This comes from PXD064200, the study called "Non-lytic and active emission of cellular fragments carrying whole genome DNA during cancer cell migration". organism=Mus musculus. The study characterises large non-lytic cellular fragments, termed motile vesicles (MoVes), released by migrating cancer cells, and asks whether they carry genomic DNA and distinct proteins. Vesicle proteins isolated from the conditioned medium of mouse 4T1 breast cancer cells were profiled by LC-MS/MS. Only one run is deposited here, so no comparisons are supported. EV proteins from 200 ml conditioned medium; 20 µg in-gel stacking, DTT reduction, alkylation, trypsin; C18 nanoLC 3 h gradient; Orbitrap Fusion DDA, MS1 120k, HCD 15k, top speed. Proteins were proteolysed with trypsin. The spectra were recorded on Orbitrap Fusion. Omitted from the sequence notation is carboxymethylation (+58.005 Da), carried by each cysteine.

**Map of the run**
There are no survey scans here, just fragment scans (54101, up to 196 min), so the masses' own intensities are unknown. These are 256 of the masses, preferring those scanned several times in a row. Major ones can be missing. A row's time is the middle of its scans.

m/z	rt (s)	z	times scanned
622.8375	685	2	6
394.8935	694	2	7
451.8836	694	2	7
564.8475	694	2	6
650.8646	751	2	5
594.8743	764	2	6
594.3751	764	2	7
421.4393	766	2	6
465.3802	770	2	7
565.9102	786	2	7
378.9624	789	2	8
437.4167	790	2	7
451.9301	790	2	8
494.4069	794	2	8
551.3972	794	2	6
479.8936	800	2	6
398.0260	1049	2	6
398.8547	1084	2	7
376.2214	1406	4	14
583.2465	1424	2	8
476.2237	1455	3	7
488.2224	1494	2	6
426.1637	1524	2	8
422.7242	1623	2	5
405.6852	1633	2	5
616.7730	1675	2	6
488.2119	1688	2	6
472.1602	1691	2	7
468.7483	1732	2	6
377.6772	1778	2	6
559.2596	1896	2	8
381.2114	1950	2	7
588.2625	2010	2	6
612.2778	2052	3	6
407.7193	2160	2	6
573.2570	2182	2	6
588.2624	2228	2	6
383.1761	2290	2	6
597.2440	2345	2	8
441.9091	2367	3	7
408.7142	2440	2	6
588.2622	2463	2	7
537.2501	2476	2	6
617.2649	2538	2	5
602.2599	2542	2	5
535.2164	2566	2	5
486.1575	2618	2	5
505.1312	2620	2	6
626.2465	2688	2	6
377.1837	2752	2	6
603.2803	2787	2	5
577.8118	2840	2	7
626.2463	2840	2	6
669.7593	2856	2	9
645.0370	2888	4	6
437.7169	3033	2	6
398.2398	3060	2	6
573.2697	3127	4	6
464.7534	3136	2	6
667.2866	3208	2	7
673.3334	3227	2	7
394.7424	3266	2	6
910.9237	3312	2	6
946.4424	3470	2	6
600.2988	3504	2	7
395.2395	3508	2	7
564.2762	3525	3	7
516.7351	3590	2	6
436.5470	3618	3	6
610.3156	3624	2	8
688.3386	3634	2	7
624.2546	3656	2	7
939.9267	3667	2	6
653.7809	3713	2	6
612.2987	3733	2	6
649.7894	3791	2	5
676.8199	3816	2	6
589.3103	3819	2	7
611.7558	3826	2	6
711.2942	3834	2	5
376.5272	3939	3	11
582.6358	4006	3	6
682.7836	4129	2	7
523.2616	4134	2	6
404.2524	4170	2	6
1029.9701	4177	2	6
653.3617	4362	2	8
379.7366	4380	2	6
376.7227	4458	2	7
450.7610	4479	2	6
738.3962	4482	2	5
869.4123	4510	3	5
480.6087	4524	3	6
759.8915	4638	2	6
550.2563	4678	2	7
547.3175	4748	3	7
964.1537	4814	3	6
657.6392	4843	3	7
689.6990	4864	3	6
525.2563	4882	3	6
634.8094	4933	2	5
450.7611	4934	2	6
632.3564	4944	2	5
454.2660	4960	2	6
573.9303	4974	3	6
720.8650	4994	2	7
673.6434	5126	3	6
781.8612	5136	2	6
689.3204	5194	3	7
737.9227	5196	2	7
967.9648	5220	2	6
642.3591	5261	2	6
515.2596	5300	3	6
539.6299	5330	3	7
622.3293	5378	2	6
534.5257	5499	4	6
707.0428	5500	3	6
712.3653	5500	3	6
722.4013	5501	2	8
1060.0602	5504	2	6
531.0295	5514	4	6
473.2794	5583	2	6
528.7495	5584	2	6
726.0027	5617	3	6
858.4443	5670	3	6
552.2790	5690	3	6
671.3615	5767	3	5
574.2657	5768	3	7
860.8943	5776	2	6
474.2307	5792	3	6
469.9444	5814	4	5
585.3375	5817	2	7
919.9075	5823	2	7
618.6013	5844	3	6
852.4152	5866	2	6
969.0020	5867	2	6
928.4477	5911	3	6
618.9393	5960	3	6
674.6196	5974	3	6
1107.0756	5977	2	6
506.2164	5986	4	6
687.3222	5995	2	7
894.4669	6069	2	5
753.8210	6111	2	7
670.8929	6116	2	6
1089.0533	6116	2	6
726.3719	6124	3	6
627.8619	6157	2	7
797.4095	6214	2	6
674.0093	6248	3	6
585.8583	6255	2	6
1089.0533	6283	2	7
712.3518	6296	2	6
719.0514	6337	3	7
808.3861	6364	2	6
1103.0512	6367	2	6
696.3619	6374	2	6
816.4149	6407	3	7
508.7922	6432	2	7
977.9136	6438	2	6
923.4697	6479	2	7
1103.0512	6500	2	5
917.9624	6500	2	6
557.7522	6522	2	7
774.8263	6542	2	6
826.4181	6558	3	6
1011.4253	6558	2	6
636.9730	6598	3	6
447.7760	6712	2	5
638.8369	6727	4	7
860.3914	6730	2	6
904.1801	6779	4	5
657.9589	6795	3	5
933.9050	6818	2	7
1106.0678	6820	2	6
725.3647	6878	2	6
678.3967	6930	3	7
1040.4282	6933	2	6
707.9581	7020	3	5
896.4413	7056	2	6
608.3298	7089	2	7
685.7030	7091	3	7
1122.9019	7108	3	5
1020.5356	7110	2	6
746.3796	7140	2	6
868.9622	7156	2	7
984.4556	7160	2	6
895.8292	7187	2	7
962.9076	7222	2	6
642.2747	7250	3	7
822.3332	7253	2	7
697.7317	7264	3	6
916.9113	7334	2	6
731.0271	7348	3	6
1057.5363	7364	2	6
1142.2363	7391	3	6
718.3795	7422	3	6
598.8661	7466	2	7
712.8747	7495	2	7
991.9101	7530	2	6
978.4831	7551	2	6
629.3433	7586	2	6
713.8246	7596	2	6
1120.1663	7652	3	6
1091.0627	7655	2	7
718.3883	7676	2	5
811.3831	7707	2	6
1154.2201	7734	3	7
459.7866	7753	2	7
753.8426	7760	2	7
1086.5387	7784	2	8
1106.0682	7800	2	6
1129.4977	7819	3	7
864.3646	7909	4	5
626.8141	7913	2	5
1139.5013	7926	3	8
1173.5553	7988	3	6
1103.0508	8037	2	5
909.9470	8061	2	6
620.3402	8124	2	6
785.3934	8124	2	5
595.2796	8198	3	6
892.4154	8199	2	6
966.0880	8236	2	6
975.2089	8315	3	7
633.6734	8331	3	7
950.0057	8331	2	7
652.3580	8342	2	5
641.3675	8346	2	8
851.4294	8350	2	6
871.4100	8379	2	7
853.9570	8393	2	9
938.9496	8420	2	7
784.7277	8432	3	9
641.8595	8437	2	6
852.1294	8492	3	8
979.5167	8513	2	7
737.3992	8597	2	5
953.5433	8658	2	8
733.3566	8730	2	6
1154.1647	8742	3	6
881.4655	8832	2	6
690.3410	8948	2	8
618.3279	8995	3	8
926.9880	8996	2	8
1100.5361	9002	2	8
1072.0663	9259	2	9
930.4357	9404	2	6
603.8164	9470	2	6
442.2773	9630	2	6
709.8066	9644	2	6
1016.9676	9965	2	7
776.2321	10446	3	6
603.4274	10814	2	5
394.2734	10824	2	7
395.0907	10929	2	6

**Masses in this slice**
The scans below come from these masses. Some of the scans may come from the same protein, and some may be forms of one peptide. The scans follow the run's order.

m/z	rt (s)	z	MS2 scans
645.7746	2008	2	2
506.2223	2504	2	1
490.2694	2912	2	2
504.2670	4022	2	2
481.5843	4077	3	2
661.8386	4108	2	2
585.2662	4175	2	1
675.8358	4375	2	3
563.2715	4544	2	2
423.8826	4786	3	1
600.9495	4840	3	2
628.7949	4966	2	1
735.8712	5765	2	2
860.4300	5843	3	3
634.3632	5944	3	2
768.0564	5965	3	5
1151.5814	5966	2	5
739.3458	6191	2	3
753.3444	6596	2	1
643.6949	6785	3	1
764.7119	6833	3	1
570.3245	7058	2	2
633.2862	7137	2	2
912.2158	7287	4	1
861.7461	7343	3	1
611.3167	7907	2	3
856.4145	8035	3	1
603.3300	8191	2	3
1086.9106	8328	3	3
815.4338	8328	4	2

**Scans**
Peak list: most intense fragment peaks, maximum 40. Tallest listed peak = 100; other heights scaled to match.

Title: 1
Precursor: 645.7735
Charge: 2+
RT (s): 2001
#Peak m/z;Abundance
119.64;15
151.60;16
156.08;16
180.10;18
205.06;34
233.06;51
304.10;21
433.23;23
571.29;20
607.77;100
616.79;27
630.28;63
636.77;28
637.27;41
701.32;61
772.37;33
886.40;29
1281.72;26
Putative peptide: CAATNAAGTTQSH [0.99]
From: Basement membrane-specific heparan sulfate proteoglycan core protein (Hspg2, Q05793)
Peak annotations: [(156.08, "y1"), (205.06, "a2"), (233.06, "b2"), (304.10, "b3"), (630.28, "y6"), (636.77, "precursor-H2O^2+"), (637.27, "precursor-NH3^2+"), (701.32, "y7"), (772.37, "y8"), (886.40, "y9")]

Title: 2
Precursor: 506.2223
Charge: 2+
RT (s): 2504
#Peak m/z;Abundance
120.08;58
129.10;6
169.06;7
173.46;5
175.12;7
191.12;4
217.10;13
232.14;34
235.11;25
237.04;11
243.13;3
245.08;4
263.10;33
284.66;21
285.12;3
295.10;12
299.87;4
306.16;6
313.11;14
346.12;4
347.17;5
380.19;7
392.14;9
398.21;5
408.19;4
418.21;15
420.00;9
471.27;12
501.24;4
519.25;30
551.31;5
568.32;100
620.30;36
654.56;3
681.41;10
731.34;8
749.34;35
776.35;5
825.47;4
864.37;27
Putative peptide: FDETTADGR [0.99]
From: Fatty acid-binding protein 5 (Fabp5, Q05816)
Peak annotations: [(120.08, "imm F"), (175.12, "y1"), (232.14, "y2"), (235.11, "a2"), (245.08, "internal-DE"), (263.10, "b2"), (346.12, "internal-DET"), (347.17, "y3"), (392.14, "b3"), (418.21, "y4"), (501.24, "y5-H2O"), (519.25, "y5"), (620.30, "y6"), (731.34, "y7-H2O"), (749.34, "y7"), (864.37, "y8")]

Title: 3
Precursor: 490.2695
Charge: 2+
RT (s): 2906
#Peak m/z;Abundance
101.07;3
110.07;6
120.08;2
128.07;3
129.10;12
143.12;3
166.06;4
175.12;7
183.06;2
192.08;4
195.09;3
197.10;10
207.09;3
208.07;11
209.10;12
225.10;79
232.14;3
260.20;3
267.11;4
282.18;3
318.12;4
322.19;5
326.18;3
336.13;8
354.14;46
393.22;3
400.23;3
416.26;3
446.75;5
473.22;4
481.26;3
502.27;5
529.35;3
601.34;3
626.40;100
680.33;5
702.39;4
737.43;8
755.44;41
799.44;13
Putative peptide: SHEPLALGR [0.99]
From: Basement membrane-specific heparan sulfate proteoglycan core protein (Hspg2, Q05793)
Peak annotations: [(110.07, "imm H"), (175.12, "y1"), (197.10, "a2"), (207.09, "b2-H2O"), (225.10, "b2"), (232.14, "y2"), (267.11, "internal-HE"), (282.18, "internal-PLA"), (336.13, "b3-H2O"), (354.14, "b3"), (416.26, "y4"), (446.75, "y8^2+"), (481.26, "precursor-H2O^2+"), (529.35, "y5"), (626.40, "y6"), (737.43, "y7-H2O"), (755.44, "y7")]

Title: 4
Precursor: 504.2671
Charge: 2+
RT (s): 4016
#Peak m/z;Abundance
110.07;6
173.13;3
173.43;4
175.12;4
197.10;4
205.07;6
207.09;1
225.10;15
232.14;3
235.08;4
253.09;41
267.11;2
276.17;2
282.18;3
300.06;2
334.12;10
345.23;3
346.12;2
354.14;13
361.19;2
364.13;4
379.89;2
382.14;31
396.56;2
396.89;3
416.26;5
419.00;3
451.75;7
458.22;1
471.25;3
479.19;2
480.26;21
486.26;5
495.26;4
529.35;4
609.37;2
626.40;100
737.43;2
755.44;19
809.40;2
Putative peptide: [+27.9949]-SHEPLALGR [0.45] / S[+27.9949]HEPLALGR [0.40]
Too few site-determining ions to place the modification firmly.
From: Basement membrane-specific heparan sulfate proteoglycan core protein (Hspg2, Q05793)
Peak annotations (first sequence): [(110.07, "imm H"), (175.12, "y1"), (225.10, "a2"), (232.14, "y2"), (235.08, "b2-H2O"), (253.09, "b2"), (267.11, "internal-HE"), (282.18, "internal-PLA"), (345.23, "y3"), (354.14, "a3"), (364.13, "b3-H2O"), (382.14, "b3"), (416.26, "y4"), (479.19, "b4"), (495.26, "precursor-H2O^2+"), (529.35, "y5"), (609.37, "y6-NH3"), (626.40, "y6"), (737.43, "y7-H2O"), (755.44, "y7")]

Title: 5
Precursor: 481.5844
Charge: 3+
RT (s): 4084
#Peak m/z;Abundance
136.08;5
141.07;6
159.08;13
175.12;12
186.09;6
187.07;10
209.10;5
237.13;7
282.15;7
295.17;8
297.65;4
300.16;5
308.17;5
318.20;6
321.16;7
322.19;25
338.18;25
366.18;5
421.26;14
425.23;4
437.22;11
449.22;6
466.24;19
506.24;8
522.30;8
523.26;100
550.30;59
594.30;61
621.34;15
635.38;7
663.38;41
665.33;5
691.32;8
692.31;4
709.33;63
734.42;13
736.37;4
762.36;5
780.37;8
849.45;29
Putative peptide: IAHVELADAGQYR [0.99]
From: Basement membrane-specific heparan sulfate proteoglycan core protein (Hspg2, Q05793)
Peak annotations: [(136.08, "imm Y"), (159.08, "internal-AD-CO"), (175.12, "y1"), (186.09, "internal-GQ"), (187.07, "internal-AD"), (209.10, "internal-AH"), (237.13, "internal-HV"), (297.65, "y5^2+"), (300.16, "internal-LAD"), (308.17, "internal-AHV"), (321.16, "y2-NH3"), (322.19, "b3"), (338.18, "y2"), (366.18, "internal-HVE"), (421.26, "b4"), (425.23, "b8^2+"), (437.22, "internal-AHVE"), (449.22, "y3-NH3"), (466.24, "y3"), (506.24, "y4-NH3"), (522.30, "a5"), (523.26, "y4"), (550.30, "b5"), (594.30, "y5"), (663.38, "b6"), (665.33, "y12^2+"), (691.32, "y6-H2O"), (692.31, "y6-NH3"), (709.33, "y6"), (734.42, "b7"), (762.36, "y7-H2O"), (780.37, "y7"), (849.45, "b8")]

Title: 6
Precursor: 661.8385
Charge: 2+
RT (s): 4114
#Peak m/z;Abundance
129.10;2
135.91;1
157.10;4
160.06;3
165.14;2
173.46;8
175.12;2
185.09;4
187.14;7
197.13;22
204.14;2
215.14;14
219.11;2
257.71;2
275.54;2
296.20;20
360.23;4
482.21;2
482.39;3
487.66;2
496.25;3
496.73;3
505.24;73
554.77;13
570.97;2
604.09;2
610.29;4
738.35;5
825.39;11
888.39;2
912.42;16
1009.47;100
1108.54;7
Putative peptide: LTVPSSQNSSFR [0.99]
From: Basement membrane-specific heparan sulfate proteoglycan core protein (Hspg2, Q05793)
Peak annotations: [(157.10, "internal-PS-CO"), (175.12, "y1"), (185.09, "internal-PS"), (187.14, "a2"), (197.13, "b2-H2O"), (215.14, "b2"), (296.20, "b3-H2O"), (496.25, "y4"), (496.73, "y9-NH3^2+"), (505.24, "y9^2+"), (554.77, "y10^2+"), (610.29, "y5"), (738.35, "y6"), (825.39, "y7"), (912.42, "y8"), (1009.47, "y9"), (1108.54, "y10")]

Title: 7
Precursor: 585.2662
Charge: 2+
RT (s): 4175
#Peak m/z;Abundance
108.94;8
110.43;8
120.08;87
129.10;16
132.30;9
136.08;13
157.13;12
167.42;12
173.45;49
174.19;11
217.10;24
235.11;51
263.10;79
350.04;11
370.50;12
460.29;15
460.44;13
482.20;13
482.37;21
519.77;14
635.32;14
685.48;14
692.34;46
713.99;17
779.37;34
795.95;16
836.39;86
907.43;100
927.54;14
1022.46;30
Putative peptide: FDAGSGM[+15.9949]AT[+27.9949]IR [0.65] / FDAGS[+27.9949]GM[+15.9949]ATIR [0.15] / anything else [0.20]
Too few site-determining ions to place the modification firmly.
From: Basement membrane-specific heparan sulfate proteoglycan core protein (Hspg2, Q05793), if the peptide is right
Peak annotations (first sequence): [(120.08, "imm F"), (235.11, "a2"), (263.10, "b2"), (635.32, "y5"), (692.34, "y6"), (779.37, "y7"), (836.39, "y8"), (907.43, "y9"), (1022.46, "y10")]

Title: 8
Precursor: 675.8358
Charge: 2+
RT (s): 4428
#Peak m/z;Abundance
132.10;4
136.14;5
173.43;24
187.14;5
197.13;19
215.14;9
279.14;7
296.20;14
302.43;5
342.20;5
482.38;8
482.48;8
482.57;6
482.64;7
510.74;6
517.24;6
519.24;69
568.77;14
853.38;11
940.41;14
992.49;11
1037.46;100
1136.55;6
Putative peptide: LTVPSS[+27.9949]QNSSFR [0.15] / LTVPSSQNS[+27.9949]SFR [0.10] / LTVPSSQNSS[+27.9949]FR [0.10] / anything else [0.65]
Too few site-determining ions to place the modification firmly.
From: Basement membrane-specific heparan sulfate proteoglycan core protein (Hspg2, Q05793), if the peptide is right
Peak annotations (first sequence): [(187.14, "a2"), (197.13, "b2-H2O"), (215.14, "b2"), (296.20, "b3-H2O"), (519.24, "y9^2+"), (568.77, "y10^2+"), (853.38, "y7"), (940.41, "y8"), (1037.46, "y9")]

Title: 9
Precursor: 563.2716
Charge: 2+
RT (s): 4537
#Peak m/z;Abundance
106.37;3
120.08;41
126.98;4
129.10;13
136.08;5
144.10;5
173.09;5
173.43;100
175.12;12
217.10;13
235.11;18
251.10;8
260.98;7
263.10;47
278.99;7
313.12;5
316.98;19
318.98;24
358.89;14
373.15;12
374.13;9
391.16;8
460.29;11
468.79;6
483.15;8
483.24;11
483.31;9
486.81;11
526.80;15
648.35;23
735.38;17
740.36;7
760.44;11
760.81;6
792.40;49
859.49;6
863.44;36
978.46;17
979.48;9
Putative peptide: FDAGSGMATIR [0.99]
From: Basement membrane-specific heparan sulfate proteoglycan core protein (Hspg2, Q05793)
Peak annotations: [(120.08, "imm F"), (173.09, "internal-AT"), (175.12, "y1"), (235.11, "a2"), (263.10, "b2"), (373.15, "b4-H2O"), (391.16, "b4"), (460.29, "y4"), (648.35, "y6"), (735.38, "y7"), (792.40, "y8"), (863.44, "y9")]

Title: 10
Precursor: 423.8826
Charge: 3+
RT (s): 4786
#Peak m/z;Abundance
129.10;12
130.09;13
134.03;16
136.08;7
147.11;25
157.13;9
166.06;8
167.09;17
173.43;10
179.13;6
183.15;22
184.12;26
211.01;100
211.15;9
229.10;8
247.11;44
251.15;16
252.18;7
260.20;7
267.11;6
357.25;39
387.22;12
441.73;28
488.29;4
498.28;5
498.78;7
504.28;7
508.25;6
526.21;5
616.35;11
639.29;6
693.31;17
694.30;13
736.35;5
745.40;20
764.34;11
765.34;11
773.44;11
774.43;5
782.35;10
Putative peptide: CLIHEGAMPIK [0.99]
From: Basement membrane-specific heparan sulfate proteoglycan core protein (Hspg2, Q05793)
Peak annotations: [(129.10, "y1-H2O"), (130.09, "y1-NH3"), (134.03, "a1"), (147.11, "y1"), (179.13, "y3^2+"), (183.15, "internal-PI-CO"), (211.15, "internal-PI"), (229.10, "internal-MP"), (247.11, "a2"), (251.15, "internal-IH"), (260.20, "y2"), (267.11, "internal-HE"), (357.25, "y3"), (441.73, "y8^2+"), (488.29, "y4"), (498.28, "y9^2+"), (616.35, "y6"), (693.31, "b6-H2O"), (745.40, "y7"), (764.34, "b7-H2O"), (782.35, "b7")]

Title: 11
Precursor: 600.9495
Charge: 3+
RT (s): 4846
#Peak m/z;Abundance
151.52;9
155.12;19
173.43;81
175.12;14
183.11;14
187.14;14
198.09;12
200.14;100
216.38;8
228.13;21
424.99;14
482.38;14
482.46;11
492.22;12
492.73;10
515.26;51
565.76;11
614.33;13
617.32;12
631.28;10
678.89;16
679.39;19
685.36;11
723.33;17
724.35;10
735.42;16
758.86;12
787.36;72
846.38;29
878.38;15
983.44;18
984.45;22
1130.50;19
Putative peptide: NIGASVEFHCAVPNER [0.99]
From: Basement membrane-specific heparan sulfate proteoglycan core protein (Hspg2, Q05793)
Peak annotations: [(175.12, "y1"), (200.14, "a2"), (228.13, "b2"), (492.22, "y8^2+"), (515.26, "y4"), (565.76, "y9^2+"), (614.33, "y5"), (685.36, "y6"), (723.33, "y12^2+"), (787.36, "y14^2+"), (846.38, "y7"), (983.44, "y8"), (1130.50, "y9")]

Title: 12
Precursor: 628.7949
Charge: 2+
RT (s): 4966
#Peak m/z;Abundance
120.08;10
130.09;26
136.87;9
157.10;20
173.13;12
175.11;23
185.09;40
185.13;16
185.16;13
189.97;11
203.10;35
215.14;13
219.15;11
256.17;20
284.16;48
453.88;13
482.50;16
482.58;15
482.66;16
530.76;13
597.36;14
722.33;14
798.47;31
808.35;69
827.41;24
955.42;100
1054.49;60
Putative peptide: TTVFSCNLGEK [0.90]
From: Fatty acid-binding protein 5 (Fabp5, Q05816)
Peak annotations: [(120.08, "imm F"), (130.09, "y1-NH3"), (175.11, "a2"), (185.09, "b2-H2O"), (203.10, "b2"), (284.16, "b3-H2O"), (808.35, "y7"), (955.42, "y8"), (1054.49, "y9")]

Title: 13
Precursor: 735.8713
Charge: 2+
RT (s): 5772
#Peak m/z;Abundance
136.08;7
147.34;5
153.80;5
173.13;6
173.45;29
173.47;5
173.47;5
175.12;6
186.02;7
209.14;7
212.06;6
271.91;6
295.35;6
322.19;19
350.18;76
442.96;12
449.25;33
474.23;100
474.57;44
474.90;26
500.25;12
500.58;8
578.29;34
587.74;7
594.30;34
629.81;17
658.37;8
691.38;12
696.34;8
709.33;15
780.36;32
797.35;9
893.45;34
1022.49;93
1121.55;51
Compared with scan 5, this peptide measures about 28.00 Da heavier. Shared peaks include scan 5's y1, y5, y6 and y7. Moved by the same mass: that scan's b3 to 350.18, b4 to 449.25, b5 to 578.29, b6 to 691.38.
Putative peptide: [+27.9949]-IAHVELADAGQYR [0.85] / anything else [0.15]
From: Basement membrane-specific heparan sulfate proteoglycan core protein (Hspg2, Q05793)
Peak annotations: [(136.08, "imm Y"), (175.12, "y1"), (322.19, "a3"), (350.18, "b3"), (449.25, "b4"), (578.29, "b5"), (594.30, "y5"), (629.81, "y11^2+"), (691.38, "b6"), (709.33, "y6"), (780.36, "y7"), (893.45, "y8"), (1022.49, "y9"), (1121.55, "y10")]

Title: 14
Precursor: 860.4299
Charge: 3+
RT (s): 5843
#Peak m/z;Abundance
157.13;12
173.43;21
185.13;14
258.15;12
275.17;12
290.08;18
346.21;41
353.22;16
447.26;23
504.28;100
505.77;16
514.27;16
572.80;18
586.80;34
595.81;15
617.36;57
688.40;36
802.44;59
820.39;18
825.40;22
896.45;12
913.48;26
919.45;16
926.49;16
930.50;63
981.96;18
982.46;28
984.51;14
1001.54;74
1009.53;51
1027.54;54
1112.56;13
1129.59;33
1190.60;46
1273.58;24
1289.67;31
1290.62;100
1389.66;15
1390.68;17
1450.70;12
Putative peptide: IASVKPSDAGTYVCQAQNALGTAQK [0.99]
From: Basement membrane-specific heparan sulfate proteoglycan core protein (Hspg2, Q05793)
Peak annotations: [(157.13, "a2"), (185.13, "b2"), (258.15, "y2-NH3"), (275.17, "y2"), (290.08, "internal-CQ"), (346.21, "y3"), (353.22, "b4-H2O"), (447.26, "y4"), (504.28, "y5"), (514.27, "b11^2+"), (586.80, "b12-H2O^2+"), (595.81, "b12^2+"), (617.36, "y6"), (688.40, "y7"), (802.44, "y8"), (825.40, "b16^2+"), (913.48, "y9-NH3"), (926.49, "b10"), (930.50, "y9"), (981.96, "b19^2+"), (982.46, "b19^2+ M+1"), (984.51, "y10-NH3"), (1001.54, "y10"), (1009.53, "b11-H2O"), (1027.54, "b11"), (1112.56, "y11-NH3"), (1129.59, "y11"), (1190.60, "b12"), (1273.58, "y12-NH3"), (1289.67, "b13"), (1290.62, "y12"), (1389.66, "y13"), (1390.68, "y13 M+1"), (1450.70, "b14")]

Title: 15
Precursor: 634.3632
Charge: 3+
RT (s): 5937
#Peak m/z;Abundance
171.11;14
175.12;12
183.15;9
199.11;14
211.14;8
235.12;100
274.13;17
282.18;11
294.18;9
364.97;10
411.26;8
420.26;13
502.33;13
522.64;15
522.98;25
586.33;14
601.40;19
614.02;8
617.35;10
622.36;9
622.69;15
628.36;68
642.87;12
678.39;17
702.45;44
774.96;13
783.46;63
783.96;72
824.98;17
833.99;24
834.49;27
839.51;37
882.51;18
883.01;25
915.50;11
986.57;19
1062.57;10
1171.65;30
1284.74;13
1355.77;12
Putative peptide: HPTPLALGQFHTVTLLR [0.99]
From: Basement membrane-specific heparan sulfate proteoglycan core protein (Hspg2, Q05793)
Peak annotations: [(171.11, "internal-LG"), (175.12, "y1"), (183.15, "internal-PL-CO"), (199.11, "internal-PT"), (211.14, "internal-PL"), (235.12, "b2"), (282.18, "internal-PLA"), (411.26, "y7-H2O^2+"), (420.26, "y7^2+"), (502.33, "y4"), (522.64, "y14^3+"), (522.98, "y14^3+ M+1"), (586.33, "y10^2+"), (601.40, "y5"), (617.35, "b6"), (628.36, "precursor-H2O^3+"), (642.87, "y11^2+"), (678.39, "y12^2+"), (702.45, "y6"), (783.46, "y14^2+"), (783.96, "y14^2+ M+1"), (824.98, "y15-H2O^2+"), (833.99, "y15^2+"), (834.49, "y15^2+ M+1"), (839.51, "y7"), (882.51, "y16^2+"), (883.01, "y16^2+ M+1"), (915.50, "b9"), (986.57, "y8"), (1062.57, "b10"), (1171.65, "y10"), (1284.74, "y11"), (1355.77, "y12")]

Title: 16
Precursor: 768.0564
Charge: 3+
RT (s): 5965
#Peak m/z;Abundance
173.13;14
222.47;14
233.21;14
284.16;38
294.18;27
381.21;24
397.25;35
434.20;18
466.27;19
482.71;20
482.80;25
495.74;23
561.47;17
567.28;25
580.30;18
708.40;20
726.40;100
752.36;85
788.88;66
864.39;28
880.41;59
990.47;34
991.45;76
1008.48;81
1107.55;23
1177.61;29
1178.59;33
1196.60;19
Putative peptide: SPVISIEPPSSTVQQGQDASFK [0.90]
From: Basement membrane-specific heparan sulfate proteoglycan core protein (Hspg2, Q05793)
Peak annotations: [(284.16, "b3"), (294.18, "y2"), (381.21, "y3"), (397.25, "b4"), (466.27, "b5-H2O"), (495.74, "y9-H2O^2+"), (567.28, "y5"), (708.40, "b7-H2O"), (726.40, "b7"), (752.36, "y7"), (788.88, "y15^2+"), (880.41, "y8"), (990.47, "y9-H2O"), (991.45, "y9-NH3"), (1008.48, "y9"), (1107.55, "y10"), (1177.61, "b12-H2O")]

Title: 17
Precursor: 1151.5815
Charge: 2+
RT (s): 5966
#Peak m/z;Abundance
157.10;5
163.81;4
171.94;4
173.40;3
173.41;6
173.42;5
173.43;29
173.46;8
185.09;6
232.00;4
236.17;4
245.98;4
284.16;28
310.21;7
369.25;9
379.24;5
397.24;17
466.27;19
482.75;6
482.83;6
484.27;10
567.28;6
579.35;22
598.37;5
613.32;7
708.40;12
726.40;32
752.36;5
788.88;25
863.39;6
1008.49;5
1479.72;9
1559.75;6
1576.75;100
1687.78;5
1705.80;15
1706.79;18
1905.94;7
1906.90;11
The same neutral mass as scan 16, at another charge and at about the same time. The peaks in common include scan 16's b3, b4, b7, y5, y7, y9 and y15^2+.
Putative peptide: SPVISIEPPSSTVQQGQDASFK [0.90]
From: Basement membrane-specific heparan sulfate proteoglycan core protein (Hspg2, Q05793)
Peak annotations: [(157.10, "a2"), (185.09, "b2"), (284.16, "b3"), (310.21, "internal-PVI"), (369.25, "a4"), (379.24, "b4-H2O"), (397.24, "b4"), (466.27, "b5-H2O"), (484.27, "b5"), (567.28, "y5"), (579.35, "b6-H2O"), (708.40, "b7-H2O"), (726.40, "b7"), (752.36, "y7"), (788.88, "y15^2+"), (863.39, "y8-NH3"), (1008.49, "y9"), (1479.72, "y14"), (1559.75, "y15-NH3"), (1576.75, "y15"), (1687.78, "y16-H2O"), (1705.80, "y16"), (1905.94, "y18")]

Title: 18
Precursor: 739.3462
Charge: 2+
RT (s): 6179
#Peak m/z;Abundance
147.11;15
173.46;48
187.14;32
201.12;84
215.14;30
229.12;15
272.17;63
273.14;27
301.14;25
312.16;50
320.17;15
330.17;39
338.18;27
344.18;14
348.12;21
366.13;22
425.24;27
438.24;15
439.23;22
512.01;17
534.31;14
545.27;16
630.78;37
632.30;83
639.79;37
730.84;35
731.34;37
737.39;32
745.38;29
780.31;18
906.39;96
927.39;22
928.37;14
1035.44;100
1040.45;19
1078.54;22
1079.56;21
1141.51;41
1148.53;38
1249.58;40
Putative peptide: DITLECISSGEPR [0.99]
From: Basement membrane-specific heparan sulfate proteoglycan core protein (Hspg2, Q05793)
Peak annotations: [(187.14, "internal-IT-CO"), (201.12, "a2"), (215.14, "internal-IT"), (229.12, "b2"), (272.17, "y2"), (312.16, "b3-H2O"), (330.17, "b3"), (344.18, "internal-TLE"), (425.24, "b4-H2O"), (545.27, "y5"), (632.30, "y6"), (730.84, "precursor-NH3^2+"), (731.34, "precursor-NH3^2+ M+1"), (745.38, "y7"), (906.39, "y8"), (1035.44, "y9"), (1148.53, "y10"), (1249.58, "y11")]

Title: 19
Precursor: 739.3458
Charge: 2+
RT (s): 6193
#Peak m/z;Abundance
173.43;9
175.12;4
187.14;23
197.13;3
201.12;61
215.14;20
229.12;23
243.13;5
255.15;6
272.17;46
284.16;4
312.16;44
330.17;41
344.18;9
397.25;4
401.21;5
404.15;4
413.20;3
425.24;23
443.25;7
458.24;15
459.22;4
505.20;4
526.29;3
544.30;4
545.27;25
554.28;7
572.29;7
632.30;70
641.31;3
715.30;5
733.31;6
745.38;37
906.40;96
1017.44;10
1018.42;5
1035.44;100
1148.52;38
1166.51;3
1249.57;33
Same precursor as scan 18 and at about the same time. Shared peaks include that scan's y2, y5, y6, y7, y8, y9, y10 and y11.
Putative peptide: DITLECISSGEPR [0.99]
From: Basement membrane-specific heparan sulfate proteoglycan core protein (Hspg2, Q05793)
Peak annotations: [(175.12, "y1"), (187.14, "internal-IT-CO"), (197.13, "internal-IT-H2O"), (201.12, "a2"), (215.14, "internal-IT"), (229.12, "b2"), (243.13, "internal-LE"), (255.15, "y2-NH3"), (272.17, "y2"), (312.16, "b3-H2O"), (330.17, "b3"), (344.18, "internal-TLE"), (401.21, "y3"), (404.15, "internal-LEC"), (425.24, "b4-H2O"), (443.25, "b4"), (458.24, "y4"), (505.20, "internal-TLEC"), (544.30, "a5"), (545.27, "y5"), (554.28, "b5-H2O"), (572.29, "b5"), (632.30, "y6"), (715.30, "b6-H2O"), (733.31, "b6"), (745.38, "y7"), (906.40, "y8"), (1017.44, "y9-H2O"), (1018.42, "y9-NH3"), (1035.44, "y9"), (1148.52, "y10"), (1249.57, "y11")]

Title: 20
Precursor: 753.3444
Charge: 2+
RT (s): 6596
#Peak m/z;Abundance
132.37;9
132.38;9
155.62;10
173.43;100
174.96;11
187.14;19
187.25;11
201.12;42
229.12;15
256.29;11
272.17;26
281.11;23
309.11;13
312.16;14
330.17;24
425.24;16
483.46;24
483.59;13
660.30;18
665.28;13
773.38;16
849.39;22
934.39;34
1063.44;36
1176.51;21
Putative peptide: DITLECIS[+27.9949]SGEPR [0.45] / DITLECISS[+27.9949]GEPR [0.45]
Too few site-determining ions to place the modification firmly.
From: Basement membrane-specific heparan sulfate proteoglycan core protein (Hspg2, Q05793)
Peak annotations (first sequence): [(201.12, "a2"), (229.12, "b2"), (272.17, "y2"), (312.16, "b3-H2O"), (330.17, "b3"), (425.24, "b4-H2O"), (660.30, "y6"), (773.38, "y7"), (934.39, "y8"), (1063.44, "y9"), (1176.51, "y10")]

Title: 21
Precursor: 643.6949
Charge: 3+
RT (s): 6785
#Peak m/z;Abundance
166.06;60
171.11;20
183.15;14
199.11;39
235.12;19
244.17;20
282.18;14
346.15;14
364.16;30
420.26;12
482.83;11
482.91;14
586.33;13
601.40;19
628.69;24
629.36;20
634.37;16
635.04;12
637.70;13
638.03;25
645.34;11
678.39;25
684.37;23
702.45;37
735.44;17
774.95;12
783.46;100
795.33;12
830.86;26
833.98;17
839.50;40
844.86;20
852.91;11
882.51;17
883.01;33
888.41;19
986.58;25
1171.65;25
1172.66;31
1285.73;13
Relative to scan 15, the neutral mass is about 28.00 Da heavier. Shared peaks include that scan's y7^2+, y8, y10, y10^2+, y12^2+, y14^2+, y15^2+ and y16^2+. Moved by the same mass: scan 15's b6 to 645.34.
Putative peptide: [+27.9949]-HPTPLALGQFHTVTLLR [0.90]
From: Basement membrane-specific heparan sulfate proteoglycan core protein (Hspg2, Q05793)
Peak annotations: [(166.06, "b1"), (171.11, "internal-LG"), (199.11, "internal-PT"), (235.12, "a2"), (282.18, "internal-PLA"), (346.15, "b3-H2O"), (364.16, "b3"), (420.26, "y7^2+"), (586.33, "y10^2+"), (601.40, "y5"), (634.37, "y11-NH3^2+"), (637.70, "precursor-H2O^3+"), (638.03, "precursor-H2O^3+ M+1"), (645.34, "b6"), (678.39, "y12^2+"), (702.45, "y6"), (774.95, "y14-NH3^2+"), (783.46, "y14^2+"), (833.98, "y15^2+"), (839.50, "y7"), (882.51, "y16^2+"), (883.01, "y16^2+ M+1"), (986.58, "y8"), (1171.65, "y10")]

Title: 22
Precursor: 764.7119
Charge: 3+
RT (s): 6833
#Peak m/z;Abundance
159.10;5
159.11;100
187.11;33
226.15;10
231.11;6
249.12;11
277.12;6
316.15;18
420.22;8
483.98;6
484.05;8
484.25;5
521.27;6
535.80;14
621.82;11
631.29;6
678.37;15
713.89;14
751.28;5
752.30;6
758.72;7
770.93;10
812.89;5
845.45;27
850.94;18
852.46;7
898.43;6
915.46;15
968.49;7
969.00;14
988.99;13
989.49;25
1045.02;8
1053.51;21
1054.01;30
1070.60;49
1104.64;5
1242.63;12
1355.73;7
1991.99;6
Putative peptide: SVEFECLALGDPKPQVTWSK [0.99]
From: Basement membrane-specific heparan sulfate proteoglycan core protein (Hspg2, Q05793)
Peak annotations: [(159.11, "a2"), (187.11, "b2"), (226.15, "internal-PK"), (249.12, "internal-EF-CO"), (277.12, "internal-EF"), (316.15, "b3"), (420.22, "y3"), (521.27, "y4"), (535.80, "y9^2+"), (621.82, "y11^2+"), (678.37, "y12^2+"), (713.89, "y13^2+"), (845.45, "y7"), (850.94, "y15^2+"), (915.46, "y16^2+"), (988.99, "y17^2+"), (989.49, "y17^2+ M+1"), (1053.51, "y18^2+"), (1054.01, "y18^2+ M+1"), (1070.60, "y9"), (1242.63, "y11"), (1355.73, "y12")]

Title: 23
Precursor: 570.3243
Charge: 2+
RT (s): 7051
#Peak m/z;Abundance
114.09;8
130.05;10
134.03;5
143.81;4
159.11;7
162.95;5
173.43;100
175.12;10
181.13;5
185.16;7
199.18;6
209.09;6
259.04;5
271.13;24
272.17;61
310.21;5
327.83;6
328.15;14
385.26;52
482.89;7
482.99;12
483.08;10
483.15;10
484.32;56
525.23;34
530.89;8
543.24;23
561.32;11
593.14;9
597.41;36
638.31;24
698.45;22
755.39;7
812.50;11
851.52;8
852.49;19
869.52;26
Putative peptide: [+27.9949]-IEGNTLVIPR [0.90]
From: Basement membrane-specific heparan sulfate proteoglycan core protein (Hspg2, Q05793)
Peak annotations: [(114.09, "a1"), (175.12, "y1"), (271.13, "b2"), (272.17, "y2"), (310.21, "internal-VIP"), (328.15, "b3"), (385.26, "y3"), (484.32, "y4"), (525.23, "b5-H2O"), (543.24, "b5"), (561.32, "precursor-H2O^2+"), (597.41, "y5"), (638.31, "b6-H2O"), (698.45, "y6"), (755.39, "b7"), (812.50, "y7"), (851.52, "y8-H2O"), (852.49, "y8-NH3"), (869.52, "y8")]

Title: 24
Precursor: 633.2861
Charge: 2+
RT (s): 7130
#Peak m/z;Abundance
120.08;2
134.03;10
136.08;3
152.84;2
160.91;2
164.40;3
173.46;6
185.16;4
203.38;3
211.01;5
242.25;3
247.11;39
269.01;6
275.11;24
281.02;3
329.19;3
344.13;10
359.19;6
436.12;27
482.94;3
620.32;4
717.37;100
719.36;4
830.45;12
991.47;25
Putative peptide: CLCLPGFSGPR [0.99]
From: Basement membrane-specific heparan sulfate proteoglycan core protein (Hspg2, Q05793)
Peak annotations: [(120.08, "imm F"), (134.03, "a1"), (247.11, "a2"), (275.11, "b2"), (329.19, "y3"), (359.19, "y7^2+"), (436.12, "b3"), (620.32, "y6"), (717.37, "y7"), (830.45, "y8"), (991.47, "y9")]

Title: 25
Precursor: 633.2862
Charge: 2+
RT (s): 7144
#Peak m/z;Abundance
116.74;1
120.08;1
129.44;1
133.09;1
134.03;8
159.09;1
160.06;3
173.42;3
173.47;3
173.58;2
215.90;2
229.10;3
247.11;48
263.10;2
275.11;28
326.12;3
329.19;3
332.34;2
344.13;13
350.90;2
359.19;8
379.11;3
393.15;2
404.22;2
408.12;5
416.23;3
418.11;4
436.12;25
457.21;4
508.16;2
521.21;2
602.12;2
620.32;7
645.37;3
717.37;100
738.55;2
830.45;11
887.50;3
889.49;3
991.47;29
The same precursor as scan 24 and at about the same time. Recurring here: scan 24's b2, b3, y3, y6, y7, y7^2+, y8 and y9.
Putative peptide: CLCLPGFSGPR [0.99]
From: Basement membrane-specific heparan sulfate proteoglycan core protein (Hspg2, Q05793)
Peak annotations: [(120.08, "imm F"), (134.03, "a1"), (247.11, "a2"), (275.11, "b2"), (329.19, "y3"), (359.19, "y7^2+"), (408.12, "a3"), (416.23, "y4"), (418.11, "b3-H2O"), (436.12, "b3"), (620.32, "y6"), (717.37, "y7"), (830.45, "y8"), (991.47, "y9")]

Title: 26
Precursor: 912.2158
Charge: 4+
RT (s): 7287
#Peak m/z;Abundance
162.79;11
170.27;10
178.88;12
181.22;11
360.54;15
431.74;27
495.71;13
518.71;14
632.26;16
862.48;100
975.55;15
Putative peptide: CVASNVYGM[+15.9949]AQSVVNLSVHGPPTVSVLPEGPVHVK [0.60] / anything else [0.40]
From: Basement membrane-specific heparan sulfate proteoglycan core protein (Hspg2, Q05793), if the peptide is right
Peak annotations: [(431.74, "y8^2+"), (632.26, "b6"), (862.48, "y8"), (975.55, "y9")]

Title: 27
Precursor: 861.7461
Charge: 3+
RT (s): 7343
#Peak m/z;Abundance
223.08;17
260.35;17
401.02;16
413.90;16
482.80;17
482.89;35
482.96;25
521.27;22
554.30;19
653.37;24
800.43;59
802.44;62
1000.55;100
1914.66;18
Putative peptide: VPAGSAAVFPCM[+15.9949]ASGYPTPAITWSK [0.90]
From: Basement membrane-specific heparan sulfate proteoglycan core protein (Hspg2, Q05793)
Peak annotations: [(521.27, "y4"), (554.30, "b7"), (653.37, "b8"), (800.43, "b9"), (802.44, "y7"), (1000.55, "y9")]

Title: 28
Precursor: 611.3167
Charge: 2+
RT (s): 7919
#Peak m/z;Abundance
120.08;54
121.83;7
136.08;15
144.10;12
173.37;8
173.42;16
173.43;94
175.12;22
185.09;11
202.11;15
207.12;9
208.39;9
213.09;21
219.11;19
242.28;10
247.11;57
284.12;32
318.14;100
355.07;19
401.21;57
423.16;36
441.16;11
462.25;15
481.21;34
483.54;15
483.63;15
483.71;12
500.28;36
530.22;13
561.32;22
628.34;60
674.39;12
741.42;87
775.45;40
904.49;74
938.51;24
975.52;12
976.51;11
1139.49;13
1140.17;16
Putative peptide: [+27.9949]-AFAYLQVPER [0.85] / anything else [0.15]
From: Basement membrane-specific heparan sulfate proteoglycan core protein (Hspg2, Q05793)
Peak annotations: [(120.08, "imm F"), (136.08, "imm Y"), (175.12, "y1"), (219.11, "a2"), (247.11, "b2"), (318.14, "b3"), (401.21, "y3"), (481.21, "b4"), (500.28, "y4"), (628.34, "y5"), (741.42, "y6"), (904.49, "y7"), (975.52, "y8")]

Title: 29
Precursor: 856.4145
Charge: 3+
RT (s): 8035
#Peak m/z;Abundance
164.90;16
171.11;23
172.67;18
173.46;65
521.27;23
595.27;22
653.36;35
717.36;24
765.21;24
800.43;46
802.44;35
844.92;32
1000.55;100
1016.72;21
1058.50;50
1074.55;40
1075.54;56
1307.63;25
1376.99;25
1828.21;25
Against scan 27, the neutral mass is about 15.99 Da lighter. Recurring here: scan 27's b8, b9, y4, y7 and y9.
Putative peptide: VPAGSAAVFPCMASGYPTPAITWSK [0.90]
From: Basement membrane-specific heparan sulfate proteoglycan core protein (Hspg2, Q05793)
Peak annotations: [(171.11, "internal-AV"), (521.27, "y4"), (653.36, "b8"), (800.43, "b9"), (802.44, "y7"), (1000.55, "y9"), (1058.50, "b11")]

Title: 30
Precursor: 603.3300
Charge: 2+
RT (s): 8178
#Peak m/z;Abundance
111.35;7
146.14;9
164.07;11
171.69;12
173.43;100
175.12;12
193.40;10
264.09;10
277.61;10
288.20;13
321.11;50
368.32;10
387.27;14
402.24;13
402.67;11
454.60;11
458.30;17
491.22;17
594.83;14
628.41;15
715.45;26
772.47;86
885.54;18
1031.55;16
Putative peptide: [+27.9949]-YELGSGLAVLR [0.85] / anything else [0.15]
From: Basement membrane-specific heparan sulfate proteoglycan core protein (Hspg2, Q05793)
Peak annotations: [(164.07, "a1"), (175.12, "y1"), (288.20, "y2"), (321.11, "b2"), (387.27, "y3"), (458.30, "y4"), (491.22, "b4"), (594.83, "precursor-NH3^2+"), (628.41, "y6"), (715.45, "y7"), (772.47, "y8"), (885.54, "y9"), (1031.55, "b10")]

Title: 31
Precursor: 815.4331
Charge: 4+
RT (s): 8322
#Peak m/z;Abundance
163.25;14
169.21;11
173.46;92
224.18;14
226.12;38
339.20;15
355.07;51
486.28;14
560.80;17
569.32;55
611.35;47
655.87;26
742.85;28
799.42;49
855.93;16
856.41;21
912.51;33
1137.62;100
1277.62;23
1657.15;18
Putative peptide: CAATNAAGTTQSHVLLLVQALPQISTPPEIR [0.60] / anything else [0.40]
From: Basement membrane-specific heparan sulfate proteoglycan core protein (Hspg2, Q05793), if the peptide is right
Peak annotations: [(226.12, "internal-PQ"), (339.20, "internal-LPQ"), (560.80, "y10-NH3^2+"), (569.32, "y10^2+"), (611.35, "y5"), (742.85, "b15^2+"), (799.42, "y7"), (855.93, "b17^2+"), (912.51, "y8"), (1137.62, "y10")]

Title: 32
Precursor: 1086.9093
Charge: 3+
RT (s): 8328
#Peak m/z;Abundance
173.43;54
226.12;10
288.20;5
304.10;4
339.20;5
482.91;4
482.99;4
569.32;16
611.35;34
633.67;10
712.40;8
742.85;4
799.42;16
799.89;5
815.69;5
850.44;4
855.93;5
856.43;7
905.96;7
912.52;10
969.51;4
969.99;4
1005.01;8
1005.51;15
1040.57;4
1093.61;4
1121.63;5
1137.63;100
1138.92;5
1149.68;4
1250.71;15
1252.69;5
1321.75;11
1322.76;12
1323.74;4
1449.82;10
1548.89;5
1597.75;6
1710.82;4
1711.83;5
Putative peptide: CAATNAAGTTQSHVLLLVQALPQISTPPEIR [0.90]
From: Basement membrane-specific heparan sulfate proteoglycan core protein (Hspg2, Q05793)
Peak annotations: [(226.12, "internal-PQ"), (288.20, "y2"), (304.10, "b3"), (339.20, "internal-LPQ"), (569.32, "y10^2+"), (611.35, "y5"), (712.40, "y6"), (742.85, "b15^2+"), (799.42, "y7"), (855.93, "b17^2+"), (856.43, "b17^2+ M+1"), (912.52, "y8"), (969.51, "b19^2+"), (1005.01, "b20^2+"), (1005.51, "b20^2+ M+1"), (1040.57, "y9"), (1137.63, "y10"), (1250.71, "y11"), (1321.75, "y12"), (1322.76, "y12 M+1"), (1449.82, "y13"), (1548.89, "y14"), (1597.75, "b16"), (1710.82, "b17"), (1711.83, "b17 M+1")]

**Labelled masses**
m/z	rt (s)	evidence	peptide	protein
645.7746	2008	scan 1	CAATNAAGTTQSH	Hspg2
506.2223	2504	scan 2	FDETTADGR	Fabp5
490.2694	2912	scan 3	SHEPLALGR	Hspg2
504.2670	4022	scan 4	[+27.9949]-SHEPLALGR (site uncertain)	Hspg2
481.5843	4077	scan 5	IAHVELADAGQYR	Hspg2
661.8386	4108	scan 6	LTVPSSQNSSFR	Hspg2
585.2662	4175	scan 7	FDAGSGM[+15.9949]AT[+27.9949]IR (uncertain)	Hspg2, if the peptide is right
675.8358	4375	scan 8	LTVPSS[+27.9949]QNSSFR (only a guess)	Hspg2, if the peptide is right
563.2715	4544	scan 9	FDAGSGMATIR	Hspg2
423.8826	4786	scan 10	CLIHEGAMPIK	Hspg2
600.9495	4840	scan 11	NIGASVEFHCAVPNER	Hspg2
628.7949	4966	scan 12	TTVFSCNLGEK	Fabp5
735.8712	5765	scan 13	[+27.9949]-IAHVELADAGQYR	Hspg2
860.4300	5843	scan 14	IASVKPSDAGTYVCQAQNALGTAQK	Hspg2
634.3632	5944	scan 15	HPTPLALGQFHTVTLLR	Hspg2
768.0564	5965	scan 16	SPVISIEPPSSTVQQGQDASFK	Hspg2
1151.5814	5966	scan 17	SPVISIEPPSSTVQQGQDASFK	Hspg2
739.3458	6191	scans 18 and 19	DITLECISSGEPR	Hspg2
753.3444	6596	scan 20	DITLECIS[+27.9949]SGEPR (site uncertain)	Hspg2
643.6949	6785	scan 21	[+27.9949]-HPTPLALGQFHTVTLLR	Hspg2
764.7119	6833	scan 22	SVEFECLALGDPKPQVTWSK	Hspg2
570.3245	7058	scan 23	[+27.9949]-IEGNTLVIPR	Hspg2
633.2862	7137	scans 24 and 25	CLCLPGFSGPR	Hspg2
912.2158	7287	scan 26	CVASNVYGM[+15.9949]AQSVVNLSVHGPPTVSVLPEGPVHVK (uncertain)	Hspg2, if the peptide is right
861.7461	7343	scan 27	VPAGSAAVFPCM[+15.9949]ASGYPTPAITWSK	Hspg2
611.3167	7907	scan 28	[+27.9949]-AFAYLQVPER	Hspg2
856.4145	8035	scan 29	VPAGSAAVFPCMASGYPTPAITWSK	Hspg2
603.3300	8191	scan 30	[+27.9949]-YELGSGLAVLR	Hspg2
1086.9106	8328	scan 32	CAATNAAGTTQSHVLLLVQALPQISTPPEIR	Hspg2
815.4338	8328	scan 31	CAATNAAGTTQSHVLLLVQALPQISTPPEIR (uncertain)	Hspg2, if the peptide is right

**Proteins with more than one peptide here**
- Scans 1, 3, 4, 5, 6, 9, 10, 11, 13, 14, 15, 16, 17, 18, 19, 20, 21, 22, 23, 24, 25, 27, 28, 29, 30 and 32: 18 peptides of Basement membrane-specific heparan sulfate proteoglycan core protein (Hspg2, Q05793). These scans cover residues 2329-2340, 2343-2375, 2451-2463, 2493-2517, 2579-2588, 2733-2748, 2826-2845, 2863-2931, 2973-2982, 3055-3082, 3310-3329 and 3481-3491 of its 3707 residues. Scans 7, 8, 26 and 31 may belong here too.
- Scans 2 and 12: 2 peptides of Fatty acid-binding protein 5 (Fabp5, Q05816). These scans cover residues 62-81 of its 135 residues.